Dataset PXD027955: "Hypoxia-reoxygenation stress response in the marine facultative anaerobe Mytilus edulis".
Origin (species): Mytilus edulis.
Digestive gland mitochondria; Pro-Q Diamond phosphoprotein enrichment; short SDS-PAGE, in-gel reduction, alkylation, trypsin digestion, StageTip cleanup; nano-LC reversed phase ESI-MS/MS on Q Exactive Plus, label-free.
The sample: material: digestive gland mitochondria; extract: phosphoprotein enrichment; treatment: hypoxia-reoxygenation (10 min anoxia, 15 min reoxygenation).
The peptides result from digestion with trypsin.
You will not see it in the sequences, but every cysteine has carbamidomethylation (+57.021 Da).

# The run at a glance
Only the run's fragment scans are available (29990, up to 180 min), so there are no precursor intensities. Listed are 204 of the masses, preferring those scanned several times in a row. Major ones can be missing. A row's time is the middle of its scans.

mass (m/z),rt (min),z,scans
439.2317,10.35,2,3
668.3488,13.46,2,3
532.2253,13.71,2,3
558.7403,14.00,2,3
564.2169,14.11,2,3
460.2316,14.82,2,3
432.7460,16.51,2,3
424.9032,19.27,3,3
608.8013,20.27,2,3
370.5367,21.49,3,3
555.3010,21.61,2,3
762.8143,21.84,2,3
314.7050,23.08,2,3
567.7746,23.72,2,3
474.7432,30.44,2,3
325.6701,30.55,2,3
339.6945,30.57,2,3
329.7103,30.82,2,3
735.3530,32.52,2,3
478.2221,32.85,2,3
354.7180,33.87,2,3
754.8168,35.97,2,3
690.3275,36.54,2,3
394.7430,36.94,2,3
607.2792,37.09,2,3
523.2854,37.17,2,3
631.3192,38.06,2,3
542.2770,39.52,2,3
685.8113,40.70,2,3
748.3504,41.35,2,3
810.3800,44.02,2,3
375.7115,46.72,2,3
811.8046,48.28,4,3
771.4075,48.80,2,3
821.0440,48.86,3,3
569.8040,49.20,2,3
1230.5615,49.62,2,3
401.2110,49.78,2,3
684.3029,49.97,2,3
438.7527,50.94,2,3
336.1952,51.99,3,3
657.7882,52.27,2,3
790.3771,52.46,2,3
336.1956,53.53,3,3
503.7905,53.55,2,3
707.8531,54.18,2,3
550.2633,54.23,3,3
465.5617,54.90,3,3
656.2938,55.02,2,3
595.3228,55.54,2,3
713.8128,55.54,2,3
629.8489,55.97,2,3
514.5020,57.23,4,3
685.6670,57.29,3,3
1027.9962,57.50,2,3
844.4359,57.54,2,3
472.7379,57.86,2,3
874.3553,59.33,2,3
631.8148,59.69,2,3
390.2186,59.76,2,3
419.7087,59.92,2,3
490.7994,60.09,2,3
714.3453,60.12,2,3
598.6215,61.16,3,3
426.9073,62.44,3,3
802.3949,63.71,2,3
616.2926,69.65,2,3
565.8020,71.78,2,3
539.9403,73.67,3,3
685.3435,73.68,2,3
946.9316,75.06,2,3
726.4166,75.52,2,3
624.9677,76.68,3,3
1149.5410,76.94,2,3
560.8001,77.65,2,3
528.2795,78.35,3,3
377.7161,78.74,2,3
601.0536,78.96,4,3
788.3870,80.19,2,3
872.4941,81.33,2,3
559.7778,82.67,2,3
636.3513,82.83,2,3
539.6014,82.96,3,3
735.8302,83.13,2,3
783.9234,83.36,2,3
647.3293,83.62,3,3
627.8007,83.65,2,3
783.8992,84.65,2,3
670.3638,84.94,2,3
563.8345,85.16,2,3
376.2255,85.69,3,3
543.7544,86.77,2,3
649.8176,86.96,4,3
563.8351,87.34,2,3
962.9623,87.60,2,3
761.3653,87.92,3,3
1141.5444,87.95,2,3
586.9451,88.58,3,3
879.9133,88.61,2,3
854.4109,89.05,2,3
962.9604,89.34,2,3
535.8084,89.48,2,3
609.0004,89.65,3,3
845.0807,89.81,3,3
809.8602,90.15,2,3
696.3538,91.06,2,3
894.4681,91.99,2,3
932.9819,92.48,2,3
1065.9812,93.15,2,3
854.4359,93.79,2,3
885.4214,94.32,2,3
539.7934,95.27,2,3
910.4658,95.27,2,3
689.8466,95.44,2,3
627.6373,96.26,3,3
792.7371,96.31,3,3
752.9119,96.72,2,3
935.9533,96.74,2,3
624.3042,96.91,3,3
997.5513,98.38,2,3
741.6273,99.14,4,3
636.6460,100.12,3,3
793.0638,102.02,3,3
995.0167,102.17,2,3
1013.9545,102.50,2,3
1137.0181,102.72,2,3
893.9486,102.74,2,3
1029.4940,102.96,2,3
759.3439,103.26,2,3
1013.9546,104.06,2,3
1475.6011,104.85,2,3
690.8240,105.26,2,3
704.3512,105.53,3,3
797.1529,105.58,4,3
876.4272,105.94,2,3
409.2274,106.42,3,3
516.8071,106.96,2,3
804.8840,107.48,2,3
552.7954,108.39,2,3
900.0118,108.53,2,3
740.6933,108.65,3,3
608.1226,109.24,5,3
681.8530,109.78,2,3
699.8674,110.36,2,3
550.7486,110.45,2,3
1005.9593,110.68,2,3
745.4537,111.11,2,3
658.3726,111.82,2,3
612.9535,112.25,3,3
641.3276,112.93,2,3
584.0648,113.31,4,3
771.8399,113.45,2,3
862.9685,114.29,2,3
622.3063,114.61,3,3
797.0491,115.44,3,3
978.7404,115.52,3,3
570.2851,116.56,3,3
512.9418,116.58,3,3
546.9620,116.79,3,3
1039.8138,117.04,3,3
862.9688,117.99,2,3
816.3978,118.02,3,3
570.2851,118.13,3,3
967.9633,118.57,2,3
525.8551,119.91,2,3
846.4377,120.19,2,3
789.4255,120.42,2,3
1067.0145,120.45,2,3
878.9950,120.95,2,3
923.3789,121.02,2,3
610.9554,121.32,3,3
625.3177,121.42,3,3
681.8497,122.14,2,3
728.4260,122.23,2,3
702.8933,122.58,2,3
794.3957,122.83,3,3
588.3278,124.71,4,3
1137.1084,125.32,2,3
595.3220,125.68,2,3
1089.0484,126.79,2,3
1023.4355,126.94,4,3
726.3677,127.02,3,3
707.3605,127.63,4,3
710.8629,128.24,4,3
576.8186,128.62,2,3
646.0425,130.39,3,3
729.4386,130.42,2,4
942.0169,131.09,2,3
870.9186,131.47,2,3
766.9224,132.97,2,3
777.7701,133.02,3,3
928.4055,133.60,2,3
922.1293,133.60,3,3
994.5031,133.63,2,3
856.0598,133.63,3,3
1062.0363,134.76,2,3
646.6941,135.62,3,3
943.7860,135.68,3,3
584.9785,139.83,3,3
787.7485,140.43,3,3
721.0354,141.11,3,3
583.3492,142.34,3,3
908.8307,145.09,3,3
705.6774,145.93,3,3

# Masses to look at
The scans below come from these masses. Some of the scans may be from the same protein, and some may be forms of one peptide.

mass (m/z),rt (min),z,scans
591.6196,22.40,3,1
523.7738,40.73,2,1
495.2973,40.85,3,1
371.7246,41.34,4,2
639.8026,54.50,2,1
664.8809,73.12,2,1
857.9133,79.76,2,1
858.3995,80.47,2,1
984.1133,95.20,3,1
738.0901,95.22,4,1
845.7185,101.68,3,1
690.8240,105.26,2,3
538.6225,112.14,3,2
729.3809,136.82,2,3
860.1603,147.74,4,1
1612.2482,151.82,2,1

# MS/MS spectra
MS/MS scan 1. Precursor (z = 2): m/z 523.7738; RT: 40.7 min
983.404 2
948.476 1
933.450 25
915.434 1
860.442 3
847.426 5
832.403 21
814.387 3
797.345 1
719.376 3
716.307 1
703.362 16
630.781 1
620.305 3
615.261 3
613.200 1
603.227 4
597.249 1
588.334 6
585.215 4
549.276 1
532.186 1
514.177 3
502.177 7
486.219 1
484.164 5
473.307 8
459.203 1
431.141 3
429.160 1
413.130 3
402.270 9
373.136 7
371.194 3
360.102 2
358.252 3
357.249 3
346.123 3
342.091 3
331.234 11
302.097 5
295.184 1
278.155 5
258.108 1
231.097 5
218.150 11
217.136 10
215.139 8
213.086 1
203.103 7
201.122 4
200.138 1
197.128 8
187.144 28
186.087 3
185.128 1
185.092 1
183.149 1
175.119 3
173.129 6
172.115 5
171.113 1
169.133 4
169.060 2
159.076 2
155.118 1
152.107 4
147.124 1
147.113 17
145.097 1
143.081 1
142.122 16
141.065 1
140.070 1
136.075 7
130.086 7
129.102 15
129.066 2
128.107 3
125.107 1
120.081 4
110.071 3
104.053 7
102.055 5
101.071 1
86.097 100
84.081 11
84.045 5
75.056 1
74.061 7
Fragment annotation: 86.097 -> immonium L/I; 187.144 -> a2+; 933.450 -> y9+; 832.403 -> y8+; 147.113 -> y1+; 703.362 -> y7+; 129.102 -> y1-H2O+; 218.150 -> y2+; 84.081 -> immonium K-NH3; 331.234 -> y3+; 402.270 -> y4+; 197.128 -> b2-H2O+; 215.139 -> b2+; 473.307 -> y5+; 203.103 -> internal TE-CO; 373.136 -> internal DDAA; 74.061 -> immonium T; 130.086 -> y1-NH3+; 588.334 -> y6+; 84.045 -> immonium E-H2O; 231.097 -> internal TE; 102.055 -> immonium E; 302.097 -> internal DDA; 201.122 -> y2-NH3+; 342.091 -> internal EDD-H2O; 371.194 -> internal DAAL; 431.141 -> internal EDDA; 814.387 -> y8-H2O+; 346.123 -> internal TED; 360.102 -> internal EDD; 716.307 -> b7+; 143.081 -> internal AA; 213.086 -> internal TE-H2O; 200.138 -> y2-H2O+; 185.128 -> internal AL; 915.434 -> y9-H2O+; 258.108 -> internal DAA; 459.203 -> b4+
Proposed sequence: ITEDDAALAK
Conf.: 0.99
Protein: LLGL (MEDL_1869, A0A8S3PRL2)

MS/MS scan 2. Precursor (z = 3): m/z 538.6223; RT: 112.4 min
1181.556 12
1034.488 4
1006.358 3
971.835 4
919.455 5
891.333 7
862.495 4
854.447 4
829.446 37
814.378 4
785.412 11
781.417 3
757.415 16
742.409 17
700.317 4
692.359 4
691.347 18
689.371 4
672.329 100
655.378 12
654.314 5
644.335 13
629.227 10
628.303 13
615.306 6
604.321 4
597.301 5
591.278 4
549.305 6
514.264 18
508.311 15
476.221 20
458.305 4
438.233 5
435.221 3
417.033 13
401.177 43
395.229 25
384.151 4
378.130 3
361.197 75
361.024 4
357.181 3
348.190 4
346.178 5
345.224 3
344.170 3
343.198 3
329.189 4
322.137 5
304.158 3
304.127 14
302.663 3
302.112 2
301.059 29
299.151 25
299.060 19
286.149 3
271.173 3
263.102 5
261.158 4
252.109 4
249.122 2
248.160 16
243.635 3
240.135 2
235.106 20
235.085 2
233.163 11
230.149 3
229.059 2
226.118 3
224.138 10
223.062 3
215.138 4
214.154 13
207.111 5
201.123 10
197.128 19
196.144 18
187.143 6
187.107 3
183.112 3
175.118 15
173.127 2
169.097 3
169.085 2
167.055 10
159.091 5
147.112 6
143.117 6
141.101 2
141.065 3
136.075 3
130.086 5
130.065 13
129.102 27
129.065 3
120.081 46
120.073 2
Fragment annotation: 672.329 -> b6+; 120.081 -> immonium F; 401.177 -> b3+; 829.446 -> y7+; 129.102 -> y1-H2O+; 299.151 -> b5-H2O++; 395.229 -> y3+; 514.264 -> b4+; 742.409 -> y6+; 248.160 -> y2+; 757.415 -> a7+; 508.311 -> y4+; 304.127 -> internal SSF-H2O; 644.335 -> a6+; 655.378 -> y5+; 785.412 -> b7+; 147.112 -> y1+; 615.306 -> b5+; 597.301 -> b5-H2O+; 322.137 -> internal SSF; 130.086 -> y1-NH3+; 654.314 -> b6-H2O+; 384.151 -> b3-NH3+; 348.190 -> internal SFI; 435.221 -> internal ISSF; 230.149 -> y2-H2O+; 286.149 -> b2+; 249.122 -> b4-NH3++
Proposed sequence: REDITGISSFIFTK
Conf.: 0.99
Protein: LLGL (MEDL_1869, A0A8S3PRL2)

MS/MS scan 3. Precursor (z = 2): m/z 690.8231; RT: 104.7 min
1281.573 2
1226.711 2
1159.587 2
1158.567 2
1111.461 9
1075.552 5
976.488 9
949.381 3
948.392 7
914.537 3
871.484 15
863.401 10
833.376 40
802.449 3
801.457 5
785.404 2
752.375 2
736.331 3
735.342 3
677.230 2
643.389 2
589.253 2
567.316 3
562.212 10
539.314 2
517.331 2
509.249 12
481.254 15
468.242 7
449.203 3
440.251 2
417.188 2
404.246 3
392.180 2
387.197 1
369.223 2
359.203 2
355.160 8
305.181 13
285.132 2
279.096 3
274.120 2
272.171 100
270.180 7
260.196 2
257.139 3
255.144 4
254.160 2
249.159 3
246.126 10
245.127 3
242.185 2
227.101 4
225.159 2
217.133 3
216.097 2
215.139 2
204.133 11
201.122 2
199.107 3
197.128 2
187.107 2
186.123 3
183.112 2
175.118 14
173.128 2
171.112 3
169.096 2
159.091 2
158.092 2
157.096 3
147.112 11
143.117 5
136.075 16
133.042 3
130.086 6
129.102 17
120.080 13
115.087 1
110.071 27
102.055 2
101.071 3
Fragment annotation: 272.171 -> y2+; 833.376 -> y7+; 129.102 -> a2+; 136.075 -> immonium Y; 175.118 -> y1+; 120.080 -> immonium F; 562.212 -> internal PFSDD; 1111.461 -> y9+; 948.392 -> y8+; 270.180 -> b3+; 143.117 -> internal GI-CO; 255.144 -> y2-NH3+; 245.127 -> internal PF; 171.112 -> internal GI; 157.096 -> b2+; 736.331 -> y6+; 279.096 -> internal YD; 217.133 -> internal PF-CO; 449.203 -> internal GIYD; 392.180 -> internal IYD; 589.253 -> y5+; 254.160 -> y2-H2O+; 242.185 -> a3+; 158.092 -> y1-NH3+; 417.188 -> y7++; 1281.573 -> y11+; 387.197 -> y3+
Proposed sequence: VGIYDPFSDDPR
Conf.: 0.99
Protein: LLGL (MEDL_1869, A0A8S3PRL2)

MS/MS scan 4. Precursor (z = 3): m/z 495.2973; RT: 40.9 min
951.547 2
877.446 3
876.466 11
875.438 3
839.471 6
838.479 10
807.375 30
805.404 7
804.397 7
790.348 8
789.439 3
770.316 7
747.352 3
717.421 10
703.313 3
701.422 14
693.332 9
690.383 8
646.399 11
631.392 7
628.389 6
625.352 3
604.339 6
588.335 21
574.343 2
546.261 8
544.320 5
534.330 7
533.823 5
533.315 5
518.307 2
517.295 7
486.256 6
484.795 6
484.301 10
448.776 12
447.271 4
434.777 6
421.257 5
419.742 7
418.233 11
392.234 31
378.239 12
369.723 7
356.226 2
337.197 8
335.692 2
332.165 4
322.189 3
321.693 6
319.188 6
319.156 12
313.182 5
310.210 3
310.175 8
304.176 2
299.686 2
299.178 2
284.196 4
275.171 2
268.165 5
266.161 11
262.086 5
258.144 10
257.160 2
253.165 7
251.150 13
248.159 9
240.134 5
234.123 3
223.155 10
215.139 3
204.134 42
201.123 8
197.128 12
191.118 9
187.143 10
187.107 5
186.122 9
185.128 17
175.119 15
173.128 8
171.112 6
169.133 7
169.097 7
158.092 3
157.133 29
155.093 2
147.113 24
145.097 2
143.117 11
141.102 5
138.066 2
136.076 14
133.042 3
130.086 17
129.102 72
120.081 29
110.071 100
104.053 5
Fragment annotation: 110.071 -> immonium H; 129.102 -> y1-H2O+; 204.134 -> y2+; 392.234 -> b7++; 147.113 -> y1+; 588.335 -> y6+; 130.086 -> y1-NH3+; 701.422 -> y7+; 448.776 -> b8++; 319.156 -> y3+; 646.399 -> b6+; 266.161 -> b2+; 418.233 -> y4+; 838.479 -> y8+; 484.301 -> b9++; 186.122 -> y2-H2O+; 337.197 -> b3+; 517.295 -> y5+; 631.392 -> internal PVIHIA; 419.742 -> y8++; 319.188 -> b3-H2O+; 628.389 -> b6-H2O+; 187.107 -> y2-NH3+; 268.165 -> internal APV; 533.315 -> b5+; 533.823 -> b10++; 421.257 -> internal HIAV; 284.196 -> internal IAV; 447.271 -> internal PVIH; 322.189 -> internal HIA; 310.210 -> internal PVI; 574.343 -> y11++; 951.547 -> y9+
Proposed sequence: HKAPVIHIAVVDGK
Conf.: 0.99
Protein: LLGL (MEDL_1869, A0A8S3PRL2)

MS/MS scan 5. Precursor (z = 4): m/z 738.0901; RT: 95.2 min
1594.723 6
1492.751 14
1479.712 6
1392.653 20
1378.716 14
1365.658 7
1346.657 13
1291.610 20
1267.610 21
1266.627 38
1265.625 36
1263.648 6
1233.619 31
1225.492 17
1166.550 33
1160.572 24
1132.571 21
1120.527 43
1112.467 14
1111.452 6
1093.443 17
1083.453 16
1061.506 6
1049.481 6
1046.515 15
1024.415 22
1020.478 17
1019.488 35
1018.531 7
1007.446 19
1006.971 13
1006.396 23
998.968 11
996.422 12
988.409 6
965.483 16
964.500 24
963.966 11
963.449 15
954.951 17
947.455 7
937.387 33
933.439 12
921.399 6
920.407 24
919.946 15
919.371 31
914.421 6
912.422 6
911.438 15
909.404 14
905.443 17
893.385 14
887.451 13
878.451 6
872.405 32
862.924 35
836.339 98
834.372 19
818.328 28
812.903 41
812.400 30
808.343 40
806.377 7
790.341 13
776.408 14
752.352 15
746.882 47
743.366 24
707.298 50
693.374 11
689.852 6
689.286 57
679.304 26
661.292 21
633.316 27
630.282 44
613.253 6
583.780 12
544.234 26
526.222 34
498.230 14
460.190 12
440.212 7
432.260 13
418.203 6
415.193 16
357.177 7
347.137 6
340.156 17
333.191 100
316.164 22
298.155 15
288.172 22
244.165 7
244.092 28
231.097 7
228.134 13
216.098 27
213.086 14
Fragment annotation: 333.191 -> y2+; 836.339 -> b6+; 689.286 -> b5-H2O+; 707.298 -> b5+; 746.882 -> y12++; 812.903 -> y13++ iso1; 808.343 -> a6+; 1266.627 -> y10+ iso1; 1265.625 -> y10+; 862.924 -> y14++; 526.222 -> b4-H2O+; 937.387 -> b7+; 1166.550 -> y9+; 919.371 -> b7-H2O+; 812.400 -> y13++; 818.328 -> b6-H2O+; 633.316 -> y10++; 216.098 -> internal NT; 544.234 -> b4+; 679.304 -> a5+; 964.500 -> y7+; 1024.415 -> b8+; 316.164 -> y2-NH3+; 1093.443 -> b9-H2O+; 954.951 -> y16-NH3++; 1225.492 -> b10+; 415.193 -> b3+; 1083.453 -> a9+; 919.946 -> y15++; 963.449 -> y16++; 911.438 -> y15-NH3++; 1492.751 -> y12+; 1378.716 -> y11+; 432.260 -> y3+; 1006.971 -> y17++; 228.134 -> internal NI; 996.422 -> a8+; 583.780 -> y9++; 460.190 -> b7-H2O++; 693.374 -> y5+; 231.097 -> a2+; 347.137 -> internal NTM; 1111.452 -> b9+; 689.852 -> y11++; 1061.506 -> y8-H2O+; 613.253 -> b10++
Proposed sequence: EEREYETSSNTMNIVSDRDNFVWK
Conf.: 0.99
Protein: LLGL (MEDL_1869, A0A8S3PRL2)

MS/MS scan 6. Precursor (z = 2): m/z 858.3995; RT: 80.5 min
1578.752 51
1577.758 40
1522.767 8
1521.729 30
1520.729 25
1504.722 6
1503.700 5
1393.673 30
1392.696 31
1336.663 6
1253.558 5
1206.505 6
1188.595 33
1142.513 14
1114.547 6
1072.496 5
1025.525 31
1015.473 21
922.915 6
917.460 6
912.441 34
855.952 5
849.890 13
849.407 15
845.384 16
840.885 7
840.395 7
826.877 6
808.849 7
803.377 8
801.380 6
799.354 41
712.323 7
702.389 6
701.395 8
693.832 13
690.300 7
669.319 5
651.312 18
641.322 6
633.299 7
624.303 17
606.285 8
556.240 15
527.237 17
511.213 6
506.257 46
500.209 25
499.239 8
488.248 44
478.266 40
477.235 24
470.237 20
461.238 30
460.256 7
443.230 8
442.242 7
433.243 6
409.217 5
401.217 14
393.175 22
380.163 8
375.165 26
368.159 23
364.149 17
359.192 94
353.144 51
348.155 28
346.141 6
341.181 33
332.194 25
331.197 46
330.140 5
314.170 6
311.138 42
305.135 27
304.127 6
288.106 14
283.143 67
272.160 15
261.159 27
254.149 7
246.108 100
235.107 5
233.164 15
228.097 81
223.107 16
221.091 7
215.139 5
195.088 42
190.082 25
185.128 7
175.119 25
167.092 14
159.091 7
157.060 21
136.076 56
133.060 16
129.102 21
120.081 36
Fragment annotation: 136.076 -> immonium Y; 1578.752 -> y14+ iso1; 195.088 -> b2+; 799.354 -> y7+; 1577.758 -> y14+; 120.081 -> immonium F; 912.441 -> y8+; 1188.595 -> y10+; 1392.696 -> y12+; 1025.525 -> y9+; 1521.729 -> y13+ iso1; 305.135 -> b3-H2O+; 1520.729 -> y13+; 175.119 -> y1+; 368.159 -> internal GFY; 527.237 -> b5+; 364.149 -> internal EYA; 849.407 -> parent-NH3++; 167.092 -> a2+; 380.163 -> b4+; 499.239 -> a5+; 803.377 -> b7+; 712.323 -> y6+; 690.300 -> b6+; 346.141 -> internal EYA-H2O; 1503.700 -> y13-NH3+; 409.217 -> y3+
Proposed sequence: HGQGFYLLSSSEYAR with an M+1 precursor
Conf.: 0.90
Protein: LLGL (MEDL_1869, A0A8S3PRL2)

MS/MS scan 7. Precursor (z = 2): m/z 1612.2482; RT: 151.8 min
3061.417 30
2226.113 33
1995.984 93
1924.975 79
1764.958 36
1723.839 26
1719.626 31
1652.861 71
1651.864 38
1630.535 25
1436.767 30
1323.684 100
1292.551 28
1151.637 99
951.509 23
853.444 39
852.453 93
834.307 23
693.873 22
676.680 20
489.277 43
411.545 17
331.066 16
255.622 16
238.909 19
Fragment annotation: 1323.684 -> y12+; 1151.637 -> y10+; 852.453 -> y7+; 1924.975 -> y17+; 1652.861 -> y15+ iso1; 489.277 -> y4+; 1651.864 -> y15+; 1764.958 -> y16+; 1436.767 -> y13+
Proposed sequence: SDENYNEFDIACLTNLGDLSVYTVNSLR with an M+1 precursor
Conf.: 0.75
Other candidates: SDENYN[Deamidated]EFDIACLTNLGDLSVYTVNSLR [0.05]; SDEN[Deamidated]YNEFDIACLTNLGDLSVYTVNSLR [0.05]
Protein: LLGL (MEDL_1869, A0A8S3PRL2)

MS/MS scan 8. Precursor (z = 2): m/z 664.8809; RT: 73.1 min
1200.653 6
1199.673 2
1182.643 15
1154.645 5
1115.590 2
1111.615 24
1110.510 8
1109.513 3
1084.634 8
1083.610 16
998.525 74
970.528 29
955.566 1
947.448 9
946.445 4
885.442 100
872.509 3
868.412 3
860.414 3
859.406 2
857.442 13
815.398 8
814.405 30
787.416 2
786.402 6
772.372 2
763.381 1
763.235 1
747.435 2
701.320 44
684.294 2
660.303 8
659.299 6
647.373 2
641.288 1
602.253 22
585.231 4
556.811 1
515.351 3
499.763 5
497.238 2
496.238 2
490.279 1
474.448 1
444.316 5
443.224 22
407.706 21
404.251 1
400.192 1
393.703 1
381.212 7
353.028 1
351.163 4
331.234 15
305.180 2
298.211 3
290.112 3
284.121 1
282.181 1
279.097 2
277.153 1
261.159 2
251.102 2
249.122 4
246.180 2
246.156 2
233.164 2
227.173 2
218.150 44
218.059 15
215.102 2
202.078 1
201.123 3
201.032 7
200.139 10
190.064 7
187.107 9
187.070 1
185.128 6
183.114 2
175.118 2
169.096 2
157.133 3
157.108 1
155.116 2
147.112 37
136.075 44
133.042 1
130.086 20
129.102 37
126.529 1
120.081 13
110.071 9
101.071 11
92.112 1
Fragment annotation: 885.442 -> b8+; 998.525 -> b9+; 701.320 -> b6+; 218.150 -> y2+; 147.112 -> y1+; 129.102 -> y1-H2O+; 814.405 -> b7+; 970.528 -> a9+; 1111.615 -> b10+; 602.253 -> b5+; 443.224 -> b8++; 407.706 -> b7++; 130.086 -> y1-NH3+; 1083.610 -> a10+; 1182.643 -> b11+; 331.234 -> y3+; 857.442 -> a8+; 200.139 -> y2-H2O+; 187.107 -> internal DV-CO; 185.128 -> internal IA; 499.763 -> b9++; 444.316 -> y4+; 1154.645 -> y11-H2O+; 351.163 -> b6++; 868.412 -> b8-NH3+; 157.133 -> internal IA-CO; 201.123 -> y2-NH3+; 515.351 -> y5+; 298.211 -> internal IAI; 227.173 -> internal II; 684.294 -> b6-NH3+; 215.102 -> internal DV; 400.192 -> b3+
Proposed sequence: RNESDVIAIIAK
Conf.: 0.99
Protein: LLGL (MEDL_1869, A0A8S3PRL2)

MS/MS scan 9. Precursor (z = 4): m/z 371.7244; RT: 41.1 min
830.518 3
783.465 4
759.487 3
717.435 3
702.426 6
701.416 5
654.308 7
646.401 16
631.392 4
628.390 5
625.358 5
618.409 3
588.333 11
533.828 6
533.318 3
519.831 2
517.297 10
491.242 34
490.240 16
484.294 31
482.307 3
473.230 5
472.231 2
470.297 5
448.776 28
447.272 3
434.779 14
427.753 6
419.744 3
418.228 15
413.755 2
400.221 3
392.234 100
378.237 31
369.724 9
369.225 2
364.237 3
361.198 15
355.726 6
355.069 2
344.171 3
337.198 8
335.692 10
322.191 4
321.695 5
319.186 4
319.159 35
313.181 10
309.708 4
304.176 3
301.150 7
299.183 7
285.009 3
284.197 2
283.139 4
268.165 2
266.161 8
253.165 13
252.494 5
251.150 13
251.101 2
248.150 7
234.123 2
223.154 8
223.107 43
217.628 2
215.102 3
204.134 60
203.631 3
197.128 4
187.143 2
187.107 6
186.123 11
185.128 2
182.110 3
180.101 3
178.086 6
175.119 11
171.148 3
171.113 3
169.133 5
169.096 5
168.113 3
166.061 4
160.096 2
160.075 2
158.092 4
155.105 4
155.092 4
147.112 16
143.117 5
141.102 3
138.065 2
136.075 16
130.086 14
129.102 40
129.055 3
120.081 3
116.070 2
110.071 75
The same neutral mass as scan 4, at another charge and at about the same time. Shared peaks include that scan's y1+, y2+, y3+, y4+, y5+, y6+, y7+ and y8++.
Fragment annotation: 392.234 -> b7++; 110.071 -> immonium H; 204.134 -> y2+; 129.102 -> y1-H2O+; 319.159 -> y3+; 484.294 -> b9++; 448.776 -> b8++; 646.401 -> b6+; 147.112 -> y1+; 418.228 -> y4+; 130.086 -> y1-NH3+; 251.150 -> internal IH; 186.123 -> y2-H2O+; 588.333 -> y6+; 517.297 -> y5+; 266.161 -> b2+; 337.198 -> b3+; 223.154 -> internal IH-CO; 301.150 -> y3-H2O+; 248.150 -> b2-H2O+; 533.828 -> b10++; 187.107 -> y2-NH3+; 701.416 -> y7+; 628.390 -> b6-H2O+; 169.133 -> internal PV-CO; 143.117 -> internal AV-CO; 169.096 -> internal AP; 783.465 -> b7+; 631.392 -> internal PVIHIA; 197.128 -> internal PV; 319.186 -> b3-H2O+; 400.221 -> y4-H2O+; 533.318 -> b5+; 618.409 -> a6+; 419.744 -> y8++; 171.113 -> internal AV; 447.272 -> internal PVIH; 141.102 -> internal AP-CO; 215.102 -> internal VD; 185.128 -> internal IA; 268.165 -> internal APV; 217.628 -> b4++; 160.096 -> b3-H2O++; 284.197 -> internal IAV
Proposed sequence: HKAPVIHIAVVDGK
Conf.: 0.99
Protein: LLGL (MEDL_1869, A0A8S3PRL2)

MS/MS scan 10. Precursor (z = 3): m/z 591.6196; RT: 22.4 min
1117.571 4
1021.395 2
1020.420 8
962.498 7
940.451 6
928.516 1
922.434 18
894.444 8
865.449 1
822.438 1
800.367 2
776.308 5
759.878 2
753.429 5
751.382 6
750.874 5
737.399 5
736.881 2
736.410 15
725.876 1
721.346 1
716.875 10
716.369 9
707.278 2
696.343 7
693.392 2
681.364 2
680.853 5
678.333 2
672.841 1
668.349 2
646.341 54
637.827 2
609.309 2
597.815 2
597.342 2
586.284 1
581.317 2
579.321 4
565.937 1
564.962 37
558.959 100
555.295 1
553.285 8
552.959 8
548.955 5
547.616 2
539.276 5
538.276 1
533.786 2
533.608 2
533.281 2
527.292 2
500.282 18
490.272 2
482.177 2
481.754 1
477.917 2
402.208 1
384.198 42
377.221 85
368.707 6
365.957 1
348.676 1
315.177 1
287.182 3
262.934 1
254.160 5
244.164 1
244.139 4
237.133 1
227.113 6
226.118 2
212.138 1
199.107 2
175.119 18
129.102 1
Fragment annotation: 558.959 -> parent-H3PO4+++; 377.221 -> y6++; 646.341 -> y12++; 384.198 -> b4-H3PO4+; 922.434 -> b10-H3PO4+; 500.282 -> y4+; 175.119 -> y1+; 736.410 -> y6-NH3+; 716.875 -> y14-H3PO4++ iso1; 716.369 -> y14-H3PO4++; 1020.420 -> b10+; 962.498 -> y8-NH3+; 696.343 -> b8-H3PO4+; 227.113 -> b2-NH3+; 368.707 -> y6-NH3++; 751.382 -> b15-H3PO4++ iso1; 680.853 -> y13-H3PO4++; 750.874 -> b15-H3PO4++; 753.429 -> y6+; 254.160 -> internal PR; 776.308 -> b8-H2O+; 244.139 -> b2+; 579.321 -> internal PRPVE; 287.182 -> a3+; 637.827 -> y12-NH3++; 597.815 -> y11++; 609.309 -> b7-H3PO4+; 226.118 -> internal PGA; 490.272 -> y8++; 533.786 -> y9++; 707.278 -> b7+; 482.177 -> b4+; 315.177 -> b3+; 865.449 -> y7-NH3+; 348.676 -> b8-H3PO4++; 481.754 -> y8-NH3++; 538.276 -> b6-H3PO4+
Proposed sequence: SRAS[Phospho]PGASPEPRPVER
Conf.: 0.99
Protein: LLGL (MEDL_1869, A0A8S3PRL2)

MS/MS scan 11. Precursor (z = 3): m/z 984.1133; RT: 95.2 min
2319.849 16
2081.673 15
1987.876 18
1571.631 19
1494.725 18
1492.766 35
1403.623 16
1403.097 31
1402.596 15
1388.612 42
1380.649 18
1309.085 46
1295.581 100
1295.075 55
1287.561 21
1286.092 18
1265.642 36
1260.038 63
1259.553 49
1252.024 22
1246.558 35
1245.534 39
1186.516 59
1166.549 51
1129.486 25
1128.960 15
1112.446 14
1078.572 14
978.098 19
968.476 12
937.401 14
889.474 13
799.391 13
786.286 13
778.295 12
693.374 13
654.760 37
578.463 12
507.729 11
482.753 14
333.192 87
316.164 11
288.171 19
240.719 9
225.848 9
Fragment annotation: 333.192 -> y2+; 1166.549 -> y9+; 1259.553 -> b21++; 1309.085 -> b22++; 654.760 -> b11-H2O++; 1265.642 -> y10+; 1492.766 -> y12+; 978.098 -> parent-NH3+++; 1571.631 -> b13+; 937.401 -> b7+; 482.753 -> y7++; 693.374 -> y5+; 316.164 -> y2-NH3+
Proposed sequence: EEREYETSSNTMNIVSDRDNFVWK with an M+1 precursor
Conf.: 0.50
Other candidates: EEREYETSSN[Deamidated]TMNIVSDRDNFVWK [0.25]
Protein: LLGL (MEDL_1869, A0A8S3PRL2), if the peptide is right

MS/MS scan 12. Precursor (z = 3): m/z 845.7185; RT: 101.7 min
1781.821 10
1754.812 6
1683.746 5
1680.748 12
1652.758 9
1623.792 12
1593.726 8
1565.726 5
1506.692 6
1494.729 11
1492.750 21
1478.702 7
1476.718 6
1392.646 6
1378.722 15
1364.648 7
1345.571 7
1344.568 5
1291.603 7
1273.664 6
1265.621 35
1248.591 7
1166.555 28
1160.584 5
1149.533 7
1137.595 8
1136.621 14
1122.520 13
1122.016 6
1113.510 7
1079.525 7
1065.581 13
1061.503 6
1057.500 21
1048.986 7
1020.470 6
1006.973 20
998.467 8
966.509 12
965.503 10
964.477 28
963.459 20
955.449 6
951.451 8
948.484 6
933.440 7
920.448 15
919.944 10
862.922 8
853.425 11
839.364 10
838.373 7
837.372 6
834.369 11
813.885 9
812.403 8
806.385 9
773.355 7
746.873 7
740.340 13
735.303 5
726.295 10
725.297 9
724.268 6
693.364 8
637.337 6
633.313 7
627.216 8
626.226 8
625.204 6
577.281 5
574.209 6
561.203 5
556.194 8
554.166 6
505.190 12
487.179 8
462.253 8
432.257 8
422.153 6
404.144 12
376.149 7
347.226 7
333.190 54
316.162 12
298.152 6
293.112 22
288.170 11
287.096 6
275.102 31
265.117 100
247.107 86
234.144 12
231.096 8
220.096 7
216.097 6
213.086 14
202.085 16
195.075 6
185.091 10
Relative to scan 5, the neutral mass is about 414.20 Da lighter. Shared peaks include that scan's y10++, y12+, y12++, y13++, y14++, y15++, y16++ and y17++. Shifted by that mass: scan 5's b6+ to 422.153 (b3+ here).
Fragment annotation: 265.117 -> a2+; 333.190 -> y2+; 1265.621 -> y10+; 275.102 -> b2-H2O+; 1166.555 -> y9+; 293.112 -> b2+; 1492.750 -> y12+; 1057.500 -> y18++; 963.459 -> y16++; 1006.973 -> y17++; 920.448 -> y15++ iso1; 213.086 -> internal ET-H2O; 1122.520 -> y19++ iso1; 404.144 -> b3-H2O+; 1623.792 -> y13+; 316.162 -> y2-NH3+; 505.190 -> b4-H2O+; 919.944 -> y15++; 812.403 -> y13++; 862.922 -> y14++; 231.096 -> internal ET; 998.467 -> y17-NH3++; 432.257 -> y3+; 693.364 -> y5+; 746.873 -> y12++; 1048.986 -> y18-NH3++; 1113.510 -> y19-NH3++; 633.313 -> y10++; 1149.533 -> y9-NH3+; 1248.591 -> y10-NH3+; 1079.525 -> y8+; 422.153 -> b3+; 216.097 -> internal NT; 1122.016 -> y19++; 1061.503 -> y8-H2O+
Proposed sequence: EYETSSNTMNIVSDRDNFVWK
Conf.: 0.99
Protein: LLGL (MEDL_1869, A0A8S3PRL2)

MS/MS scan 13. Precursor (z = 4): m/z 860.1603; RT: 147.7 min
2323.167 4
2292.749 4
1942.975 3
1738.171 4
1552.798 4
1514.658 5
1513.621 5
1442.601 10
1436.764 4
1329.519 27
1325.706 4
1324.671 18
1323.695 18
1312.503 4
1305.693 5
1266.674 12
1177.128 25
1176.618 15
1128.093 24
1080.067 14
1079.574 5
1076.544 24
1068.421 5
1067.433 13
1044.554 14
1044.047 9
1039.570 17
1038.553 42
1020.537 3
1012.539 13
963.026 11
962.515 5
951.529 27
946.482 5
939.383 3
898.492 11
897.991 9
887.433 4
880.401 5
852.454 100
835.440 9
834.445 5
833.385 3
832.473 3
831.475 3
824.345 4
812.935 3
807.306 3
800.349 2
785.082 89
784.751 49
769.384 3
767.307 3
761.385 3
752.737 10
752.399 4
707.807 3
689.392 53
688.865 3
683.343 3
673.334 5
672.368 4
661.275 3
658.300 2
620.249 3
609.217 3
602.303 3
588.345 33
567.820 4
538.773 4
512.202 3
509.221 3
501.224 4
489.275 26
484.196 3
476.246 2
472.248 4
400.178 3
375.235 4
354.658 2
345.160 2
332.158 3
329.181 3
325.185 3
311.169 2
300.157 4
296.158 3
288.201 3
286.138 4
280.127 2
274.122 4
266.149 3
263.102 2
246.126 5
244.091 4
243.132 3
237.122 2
Fragment annotation: 852.454 -> y7+; 689.392 -> y6+; 1038.553 -> y9+; 588.345 -> y5+; 1329.519 -> b11+; 951.529 -> y8+; 489.275 -> y4+; 1323.695 -> y12+; 1067.433 -> b9+; 1266.674 -> y11+; 1442.601 -> b12+; 835.440 -> y7-NH3+; 834.445 -> y7-H2O+; 1513.621 -> b13+; 1305.693 -> y12-H2O+; 375.235 -> y3+; 274.122 -> b5++; 472.248 -> y4-NH3+; 567.820 -> y10-NH3++; 824.345 -> b7+; 244.091 -> internal EN; 1436.764 -> y13+; 1312.503 -> b11-NH3+; 300.157 -> internal DIA; 672.368 -> y6-NH3+; 286.138 -> b3-NH3+; 1020.537 -> y9-H2O+; 661.275 -> b6+; 400.178 -> b4-H2O+; 329.181 -> internal LTN; 807.306 -> b7-NH3+; 288.201 -> y2+; 263.102 -> internal FD; 311.169 -> internal LTN-H2O; 345.160 -> internal IAC
Proposed sequence: SKSDENYNEFDIACLTNLGDLSVYTVNSLR
Conf.: 0.99
Protein: LLGL (MEDL_1869, A0A8S3PRL2)

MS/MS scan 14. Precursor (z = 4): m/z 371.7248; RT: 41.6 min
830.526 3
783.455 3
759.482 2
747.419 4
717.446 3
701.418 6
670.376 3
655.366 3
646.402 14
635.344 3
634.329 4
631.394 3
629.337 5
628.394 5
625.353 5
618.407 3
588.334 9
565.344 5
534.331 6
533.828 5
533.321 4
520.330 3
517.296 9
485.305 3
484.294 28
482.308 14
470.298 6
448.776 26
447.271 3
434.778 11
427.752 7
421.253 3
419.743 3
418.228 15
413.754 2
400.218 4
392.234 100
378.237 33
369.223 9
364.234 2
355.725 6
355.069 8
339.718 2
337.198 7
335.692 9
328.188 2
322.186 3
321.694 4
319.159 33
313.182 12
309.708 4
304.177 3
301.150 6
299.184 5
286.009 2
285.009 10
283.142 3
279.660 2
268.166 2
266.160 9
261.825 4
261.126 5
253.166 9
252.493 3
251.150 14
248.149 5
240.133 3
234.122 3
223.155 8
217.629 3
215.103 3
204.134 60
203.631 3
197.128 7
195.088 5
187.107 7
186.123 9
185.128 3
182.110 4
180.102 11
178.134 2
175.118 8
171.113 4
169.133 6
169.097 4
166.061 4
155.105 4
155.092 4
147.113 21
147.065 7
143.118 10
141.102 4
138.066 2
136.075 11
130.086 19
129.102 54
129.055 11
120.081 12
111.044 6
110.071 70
Same neutral mass as scan 4, in a different charge state. Recurring here: scan 4's y1+, y2+, y3+, y4+, y5+, y6+, y7+ and y8++.
Fragment annotation: 392.234 -> b7++; 110.071 -> immonium H; 204.134 -> y2+; 129.102 -> y1-H2O+; 319.159 -> y3+; 484.294 -> b9++; 448.776 -> b8++; 147.113 -> y1+; 130.086 -> y1-NH3+; 418.228 -> y4+; 251.150 -> internal IH; 646.402 -> b6+; 143.118 -> internal AV-CO; 186.123 -> y2-H2O+; 266.160 -> b2+; 588.334 -> y6+; 517.296 -> y5+; 223.155 -> internal IH-CO; 337.198 -> b3+; 187.107 -> y2-NH3+; 197.128 -> internal PV; 301.150 -> y3-H2O+; 534.331 -> b10++ iso1; 701.418 -> y7+; 169.133 -> internal PV-CO; 565.344 -> y11-H2O++; 248.149 -> b2-H2O+; 628.394 -> b6-H2O+; 533.828 -> b10++; 171.113 -> internal AV; 169.097 -> internal AP; 261.825 -> b7+++; 141.102 -> internal AP-CO; 400.218 -> y4-H2O+; 533.321 -> b5+; 631.394 -> internal PVIHIA; 783.455 -> b7+; 217.629 -> b4++; 419.743 -> y8++; 215.103 -> internal VD; 447.271 -> internal PVIH; 322.186 -> internal HIA; 618.407 -> a6+; 421.253 -> internal HIAV; 185.128 -> internal IA; 364.234 -> internal IHI; 268.166 -> internal APV
Proposed sequence: HKAPVIHIAVVDGK
Conf.: 0.99
Protein: LLGL (MEDL_1869, A0A8S3PRL2)

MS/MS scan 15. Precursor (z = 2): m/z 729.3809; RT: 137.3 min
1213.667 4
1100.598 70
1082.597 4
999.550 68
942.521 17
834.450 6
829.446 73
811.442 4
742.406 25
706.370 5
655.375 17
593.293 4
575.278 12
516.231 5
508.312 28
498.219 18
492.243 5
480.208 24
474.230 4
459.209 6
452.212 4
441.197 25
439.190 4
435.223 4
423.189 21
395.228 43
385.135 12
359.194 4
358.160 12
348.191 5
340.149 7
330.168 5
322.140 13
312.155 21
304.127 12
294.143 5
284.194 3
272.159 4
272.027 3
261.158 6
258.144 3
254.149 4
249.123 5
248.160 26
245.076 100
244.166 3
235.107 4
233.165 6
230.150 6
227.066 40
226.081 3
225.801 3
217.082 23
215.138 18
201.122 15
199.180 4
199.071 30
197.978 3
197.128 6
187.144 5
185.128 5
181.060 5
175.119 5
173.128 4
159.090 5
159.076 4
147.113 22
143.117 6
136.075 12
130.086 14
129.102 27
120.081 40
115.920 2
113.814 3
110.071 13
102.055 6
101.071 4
Compared with scan 2, the neutral mass is about 156.10 Da lighter. The peaks in common include scan 2's y1+, y2+, y3+, y4+, y5+, y6+ and y7+. Moved by the same mass: scan 2's b3+ to 245.076 (b2+ here), b4+ to 358.160 (b3+ here), b5+ to 459.209 (b4+ here), b6+ to 516.231 (b5+ here).
Fragment annotation: 245.076 -> b2+; 829.446 -> y7+; 1100.598 -> y10+; 999.550 -> y9+; 395.228 -> y3+; 227.066 -> b2-H2O+; 120.081 -> immonium F; 508.312 -> y4+; 129.102 -> y1-H2O+; 248.160 -> y2+; 441.197 -> b4-H2O+; 742.406 -> y6+; 217.082 -> a2+; 147.113 -> y1+; 498.219 -> b5-H2O+; 215.138 -> internal IT; 655.375 -> y5+; 942.521 -> y8+; 201.122 -> internal IS; 130.086 -> y1-NH3+; 322.140 -> internal SSF; 304.127 -> internal SSF-H2O; 358.160 -> b3+; 340.149 -> b3-H2O+; 197.128 -> internal IT-H2O; 459.209 -> b4+; 102.055 -> a1+; 261.158 -> internal FI; 233.165 -> internal FI-CO; 230.150 -> y2-H2O+; 330.168 -> a3+; 516.231 -> b5+; 249.123 -> internal FT; 348.191 -> internal SFI; 187.144 -> internal IT-CO; 272.159 -> internal ITG; 159.076 -> internal TG; 359.194 -> internal TGIS; 1213.667 -> y11+; 1082.597 -> y10-H2O+; 811.442 -> y7-H2O+; 235.107 -> internal SF; 435.223 -> internal ISSF; 254.149 -> internal ITG-H2O; 173.128 -> internal IS-CO; 258.144 -> internal GIS
Proposed sequence: EDITGISSFIFTK
Conf.: 0.99
Protein: LLGL (MEDL_1869, A0A8S3PRL2)

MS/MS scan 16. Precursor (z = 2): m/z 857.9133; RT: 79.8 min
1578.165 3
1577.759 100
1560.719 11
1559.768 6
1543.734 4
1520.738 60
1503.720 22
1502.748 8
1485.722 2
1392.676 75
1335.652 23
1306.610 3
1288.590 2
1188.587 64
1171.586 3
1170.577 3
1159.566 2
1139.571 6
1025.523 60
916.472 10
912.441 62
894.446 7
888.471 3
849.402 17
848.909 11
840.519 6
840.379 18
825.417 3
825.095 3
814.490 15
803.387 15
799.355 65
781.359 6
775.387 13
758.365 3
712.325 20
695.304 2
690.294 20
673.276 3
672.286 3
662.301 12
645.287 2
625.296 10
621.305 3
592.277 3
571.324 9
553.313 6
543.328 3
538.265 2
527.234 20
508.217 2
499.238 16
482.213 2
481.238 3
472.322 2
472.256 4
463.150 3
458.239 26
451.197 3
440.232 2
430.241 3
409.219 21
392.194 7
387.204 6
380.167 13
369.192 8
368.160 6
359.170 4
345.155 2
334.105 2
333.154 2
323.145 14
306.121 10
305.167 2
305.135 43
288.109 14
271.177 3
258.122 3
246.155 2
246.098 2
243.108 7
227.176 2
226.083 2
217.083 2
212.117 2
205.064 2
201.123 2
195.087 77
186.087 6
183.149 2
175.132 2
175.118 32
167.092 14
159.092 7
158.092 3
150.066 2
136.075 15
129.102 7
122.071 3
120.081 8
Fragment annotation: 1577.759 -> y14+; 195.087 -> b2+; 1392.676 -> y12+; 799.355 -> y7+; 1188.587 -> y10+; 912.441 -> y8+; 1025.523 -> y9+; 1520.738 -> y13+; 305.135 -> b3-H2O+; 175.118 -> y1+; 1335.652 -> y11+; 1503.720 -> y13-NH3+; 409.219 -> y3+; 527.234 -> b5+; 690.294 -> b6+; 712.325 -> y6+; 849.402 -> parent-NH3++; 499.238 -> a5+; 803.387 -> b7+; 136.075 -> immonium Y; 167.092 -> a2+; 323.145 -> b3+; 775.387 -> a7+; 380.167 -> b4+; 662.301 -> a6+; 848.909 -> parent-H2O++; 1560.719 -> y14-NH3+; 625.296 -> y5+; 916.472 -> b8+; 306.121 -> b3-NH3+; 120.081 -> immonium F; 392.194 -> y3-NH3+; 243.108 -> internal GQG; 186.087 -> internal GQ; 368.160 -> internal GFY; 158.092 -> y1-NH3+; 888.471 -> a8+; 673.276 -> b6-NH3+; 1306.610 -> b12+; 1171.586 -> y10-H2O+ iso1; 1170.577 -> y10-H2O+; 672.286 -> b6-H2O+; 333.154 -> internal QGF; 538.265 -> y4+; 1288.590 -> b12-H2O+; 217.083 -> internal SE; 246.155 -> y2+; 201.123 -> internal LS; 227.176 -> internal LL; 645.287 -> b12-NH3++; 695.304 -> y6-NH3+
Proposed sequence: HGQGFYLLSSSEYAR
Conf.: 0.99
Protein: LLGL (MEDL_1869, A0A8S3PRL2)

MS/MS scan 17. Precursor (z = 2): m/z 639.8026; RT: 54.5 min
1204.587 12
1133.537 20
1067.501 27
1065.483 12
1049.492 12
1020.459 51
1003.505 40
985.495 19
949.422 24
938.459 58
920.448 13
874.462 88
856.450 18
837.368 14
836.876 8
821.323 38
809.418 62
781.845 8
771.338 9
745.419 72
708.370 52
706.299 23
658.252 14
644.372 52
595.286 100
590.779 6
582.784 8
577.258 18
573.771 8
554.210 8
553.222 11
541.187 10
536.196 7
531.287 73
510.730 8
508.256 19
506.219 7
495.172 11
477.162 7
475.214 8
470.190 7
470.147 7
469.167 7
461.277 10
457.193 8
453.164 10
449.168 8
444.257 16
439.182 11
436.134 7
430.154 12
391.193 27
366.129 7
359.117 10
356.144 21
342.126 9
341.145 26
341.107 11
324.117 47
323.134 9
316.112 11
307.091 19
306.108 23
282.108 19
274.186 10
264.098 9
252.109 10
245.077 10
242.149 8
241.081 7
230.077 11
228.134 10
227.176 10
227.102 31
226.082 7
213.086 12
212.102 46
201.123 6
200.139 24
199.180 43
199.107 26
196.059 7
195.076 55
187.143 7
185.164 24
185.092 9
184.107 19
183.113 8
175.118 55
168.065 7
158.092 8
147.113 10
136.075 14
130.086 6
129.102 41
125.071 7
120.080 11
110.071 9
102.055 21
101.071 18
Fragment annotation: 595.286 -> y5+; 874.462 -> y8-CH4SO+; 531.287 -> y5-CH4SO+; 745.419 -> y7-CH4SO+; 809.418 -> y7+; 938.459 -> y8+; 175.118 -> y1+; 195.076 -> b2-NH3+; 644.372 -> y6-CH4SO+; 708.370 -> y6+; 324.117 -> b3-NH3+; 212.102 -> b2+; 1003.505 -> y9-CH4SO+; 1067.501 -> y9+; 341.145 -> b3+; 102.055 -> immonium E; 356.144 -> internal PEE; 508.256 -> y4+; 184.107 -> a2+; 444.257 -> y4-CH4SO+; 920.448 -> y8-H2O+; 1049.492 -> y9-H2O+; 553.222 -> b5-H2O+; 274.186 -> y2+; 453.164 -> b4-NH3+; 323.134 -> b3-H2O+; 554.210 -> b5-NH3+; 158.092 -> y1-NH3+; 573.771 -> y10-H2O++; 457.193 -> internal PEET; 582.784 -> y10++; 470.190 -> b4+
Proposed sequence: NPEETISSM[Oxidation]VR
Conf.: 0.99
Protein: LLGL (MEDL_1869, A0A8S3PRL2)

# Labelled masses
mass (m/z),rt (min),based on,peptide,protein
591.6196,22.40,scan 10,SRAS[Phospho]PGASPEPRPVER,LLGL (A0A8S3PRL2)
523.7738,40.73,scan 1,ITEDDAALAK,LLGL (A0A8S3PRL2)
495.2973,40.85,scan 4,HKAPVIHIAVVDGK,LLGL (A0A8S3PRL2)
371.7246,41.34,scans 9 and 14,HKAPVIHIAVVDGK,LLGL (A0A8S3PRL2)
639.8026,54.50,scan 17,NPEETISSM[Oxidation]VR,LLGL (A0A8S3PRL2)
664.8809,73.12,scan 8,RNESDVIAIIAK,LLGL (A0A8S3PRL2)
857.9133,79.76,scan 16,HGQGFYLLSSSEYAR,LLGL (A0A8S3PRL2)
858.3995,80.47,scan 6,HGQGFYLLSSSEYAR with an M+1 precursor,LLGL (A0A8S3PRL2)
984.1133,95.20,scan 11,EEREYETSSNTMNIVSDRDNFVWK with an M+1 precursor (only a guess),"LLGL (A0A8S3PRL2), if the peptide is right"
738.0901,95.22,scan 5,EEREYETSSNTMNIVSDRDNFVWK,LLGL (A0A8S3PRL2)
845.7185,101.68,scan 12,EYETSSNTMNIVSDRDNFVWK,LLGL (A0A8S3PRL2)
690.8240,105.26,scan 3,VGIYDPFSDDPR,LLGL (A0A8S3PRL2)
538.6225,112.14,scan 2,REDITGISSFIFTK,LLGL (A0A8S3PRL2)
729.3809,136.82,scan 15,EDITGISSFIFTK,LLGL (A0A8S3PRL2)
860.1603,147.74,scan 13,SKSDENYNEFDIACLTNLGDLSVYTVNSLR,LLGL (A0A8S3PRL2)
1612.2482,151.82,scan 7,SDENYNEFDIACLTNLGDLSVYTVNSLR with an M+1 precursor (uncertain),LLGL (A0A8S3PRL2)

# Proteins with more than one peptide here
- Scans 1, 2, 3, 4, 5, 6, 7, 8, 9, 10, 12, 13, 14, 15, 16 and 17: 13 peptides of LLGL (MEDL_1869, A0A8S3PRL2). These scans cover residues 698-709, 741-764, 898-913, 919-929, 969-980, 986-999, 1068-1097, 1107-1135 and 1301-1310 of its 1328 residues. Scan 11 may belong here too.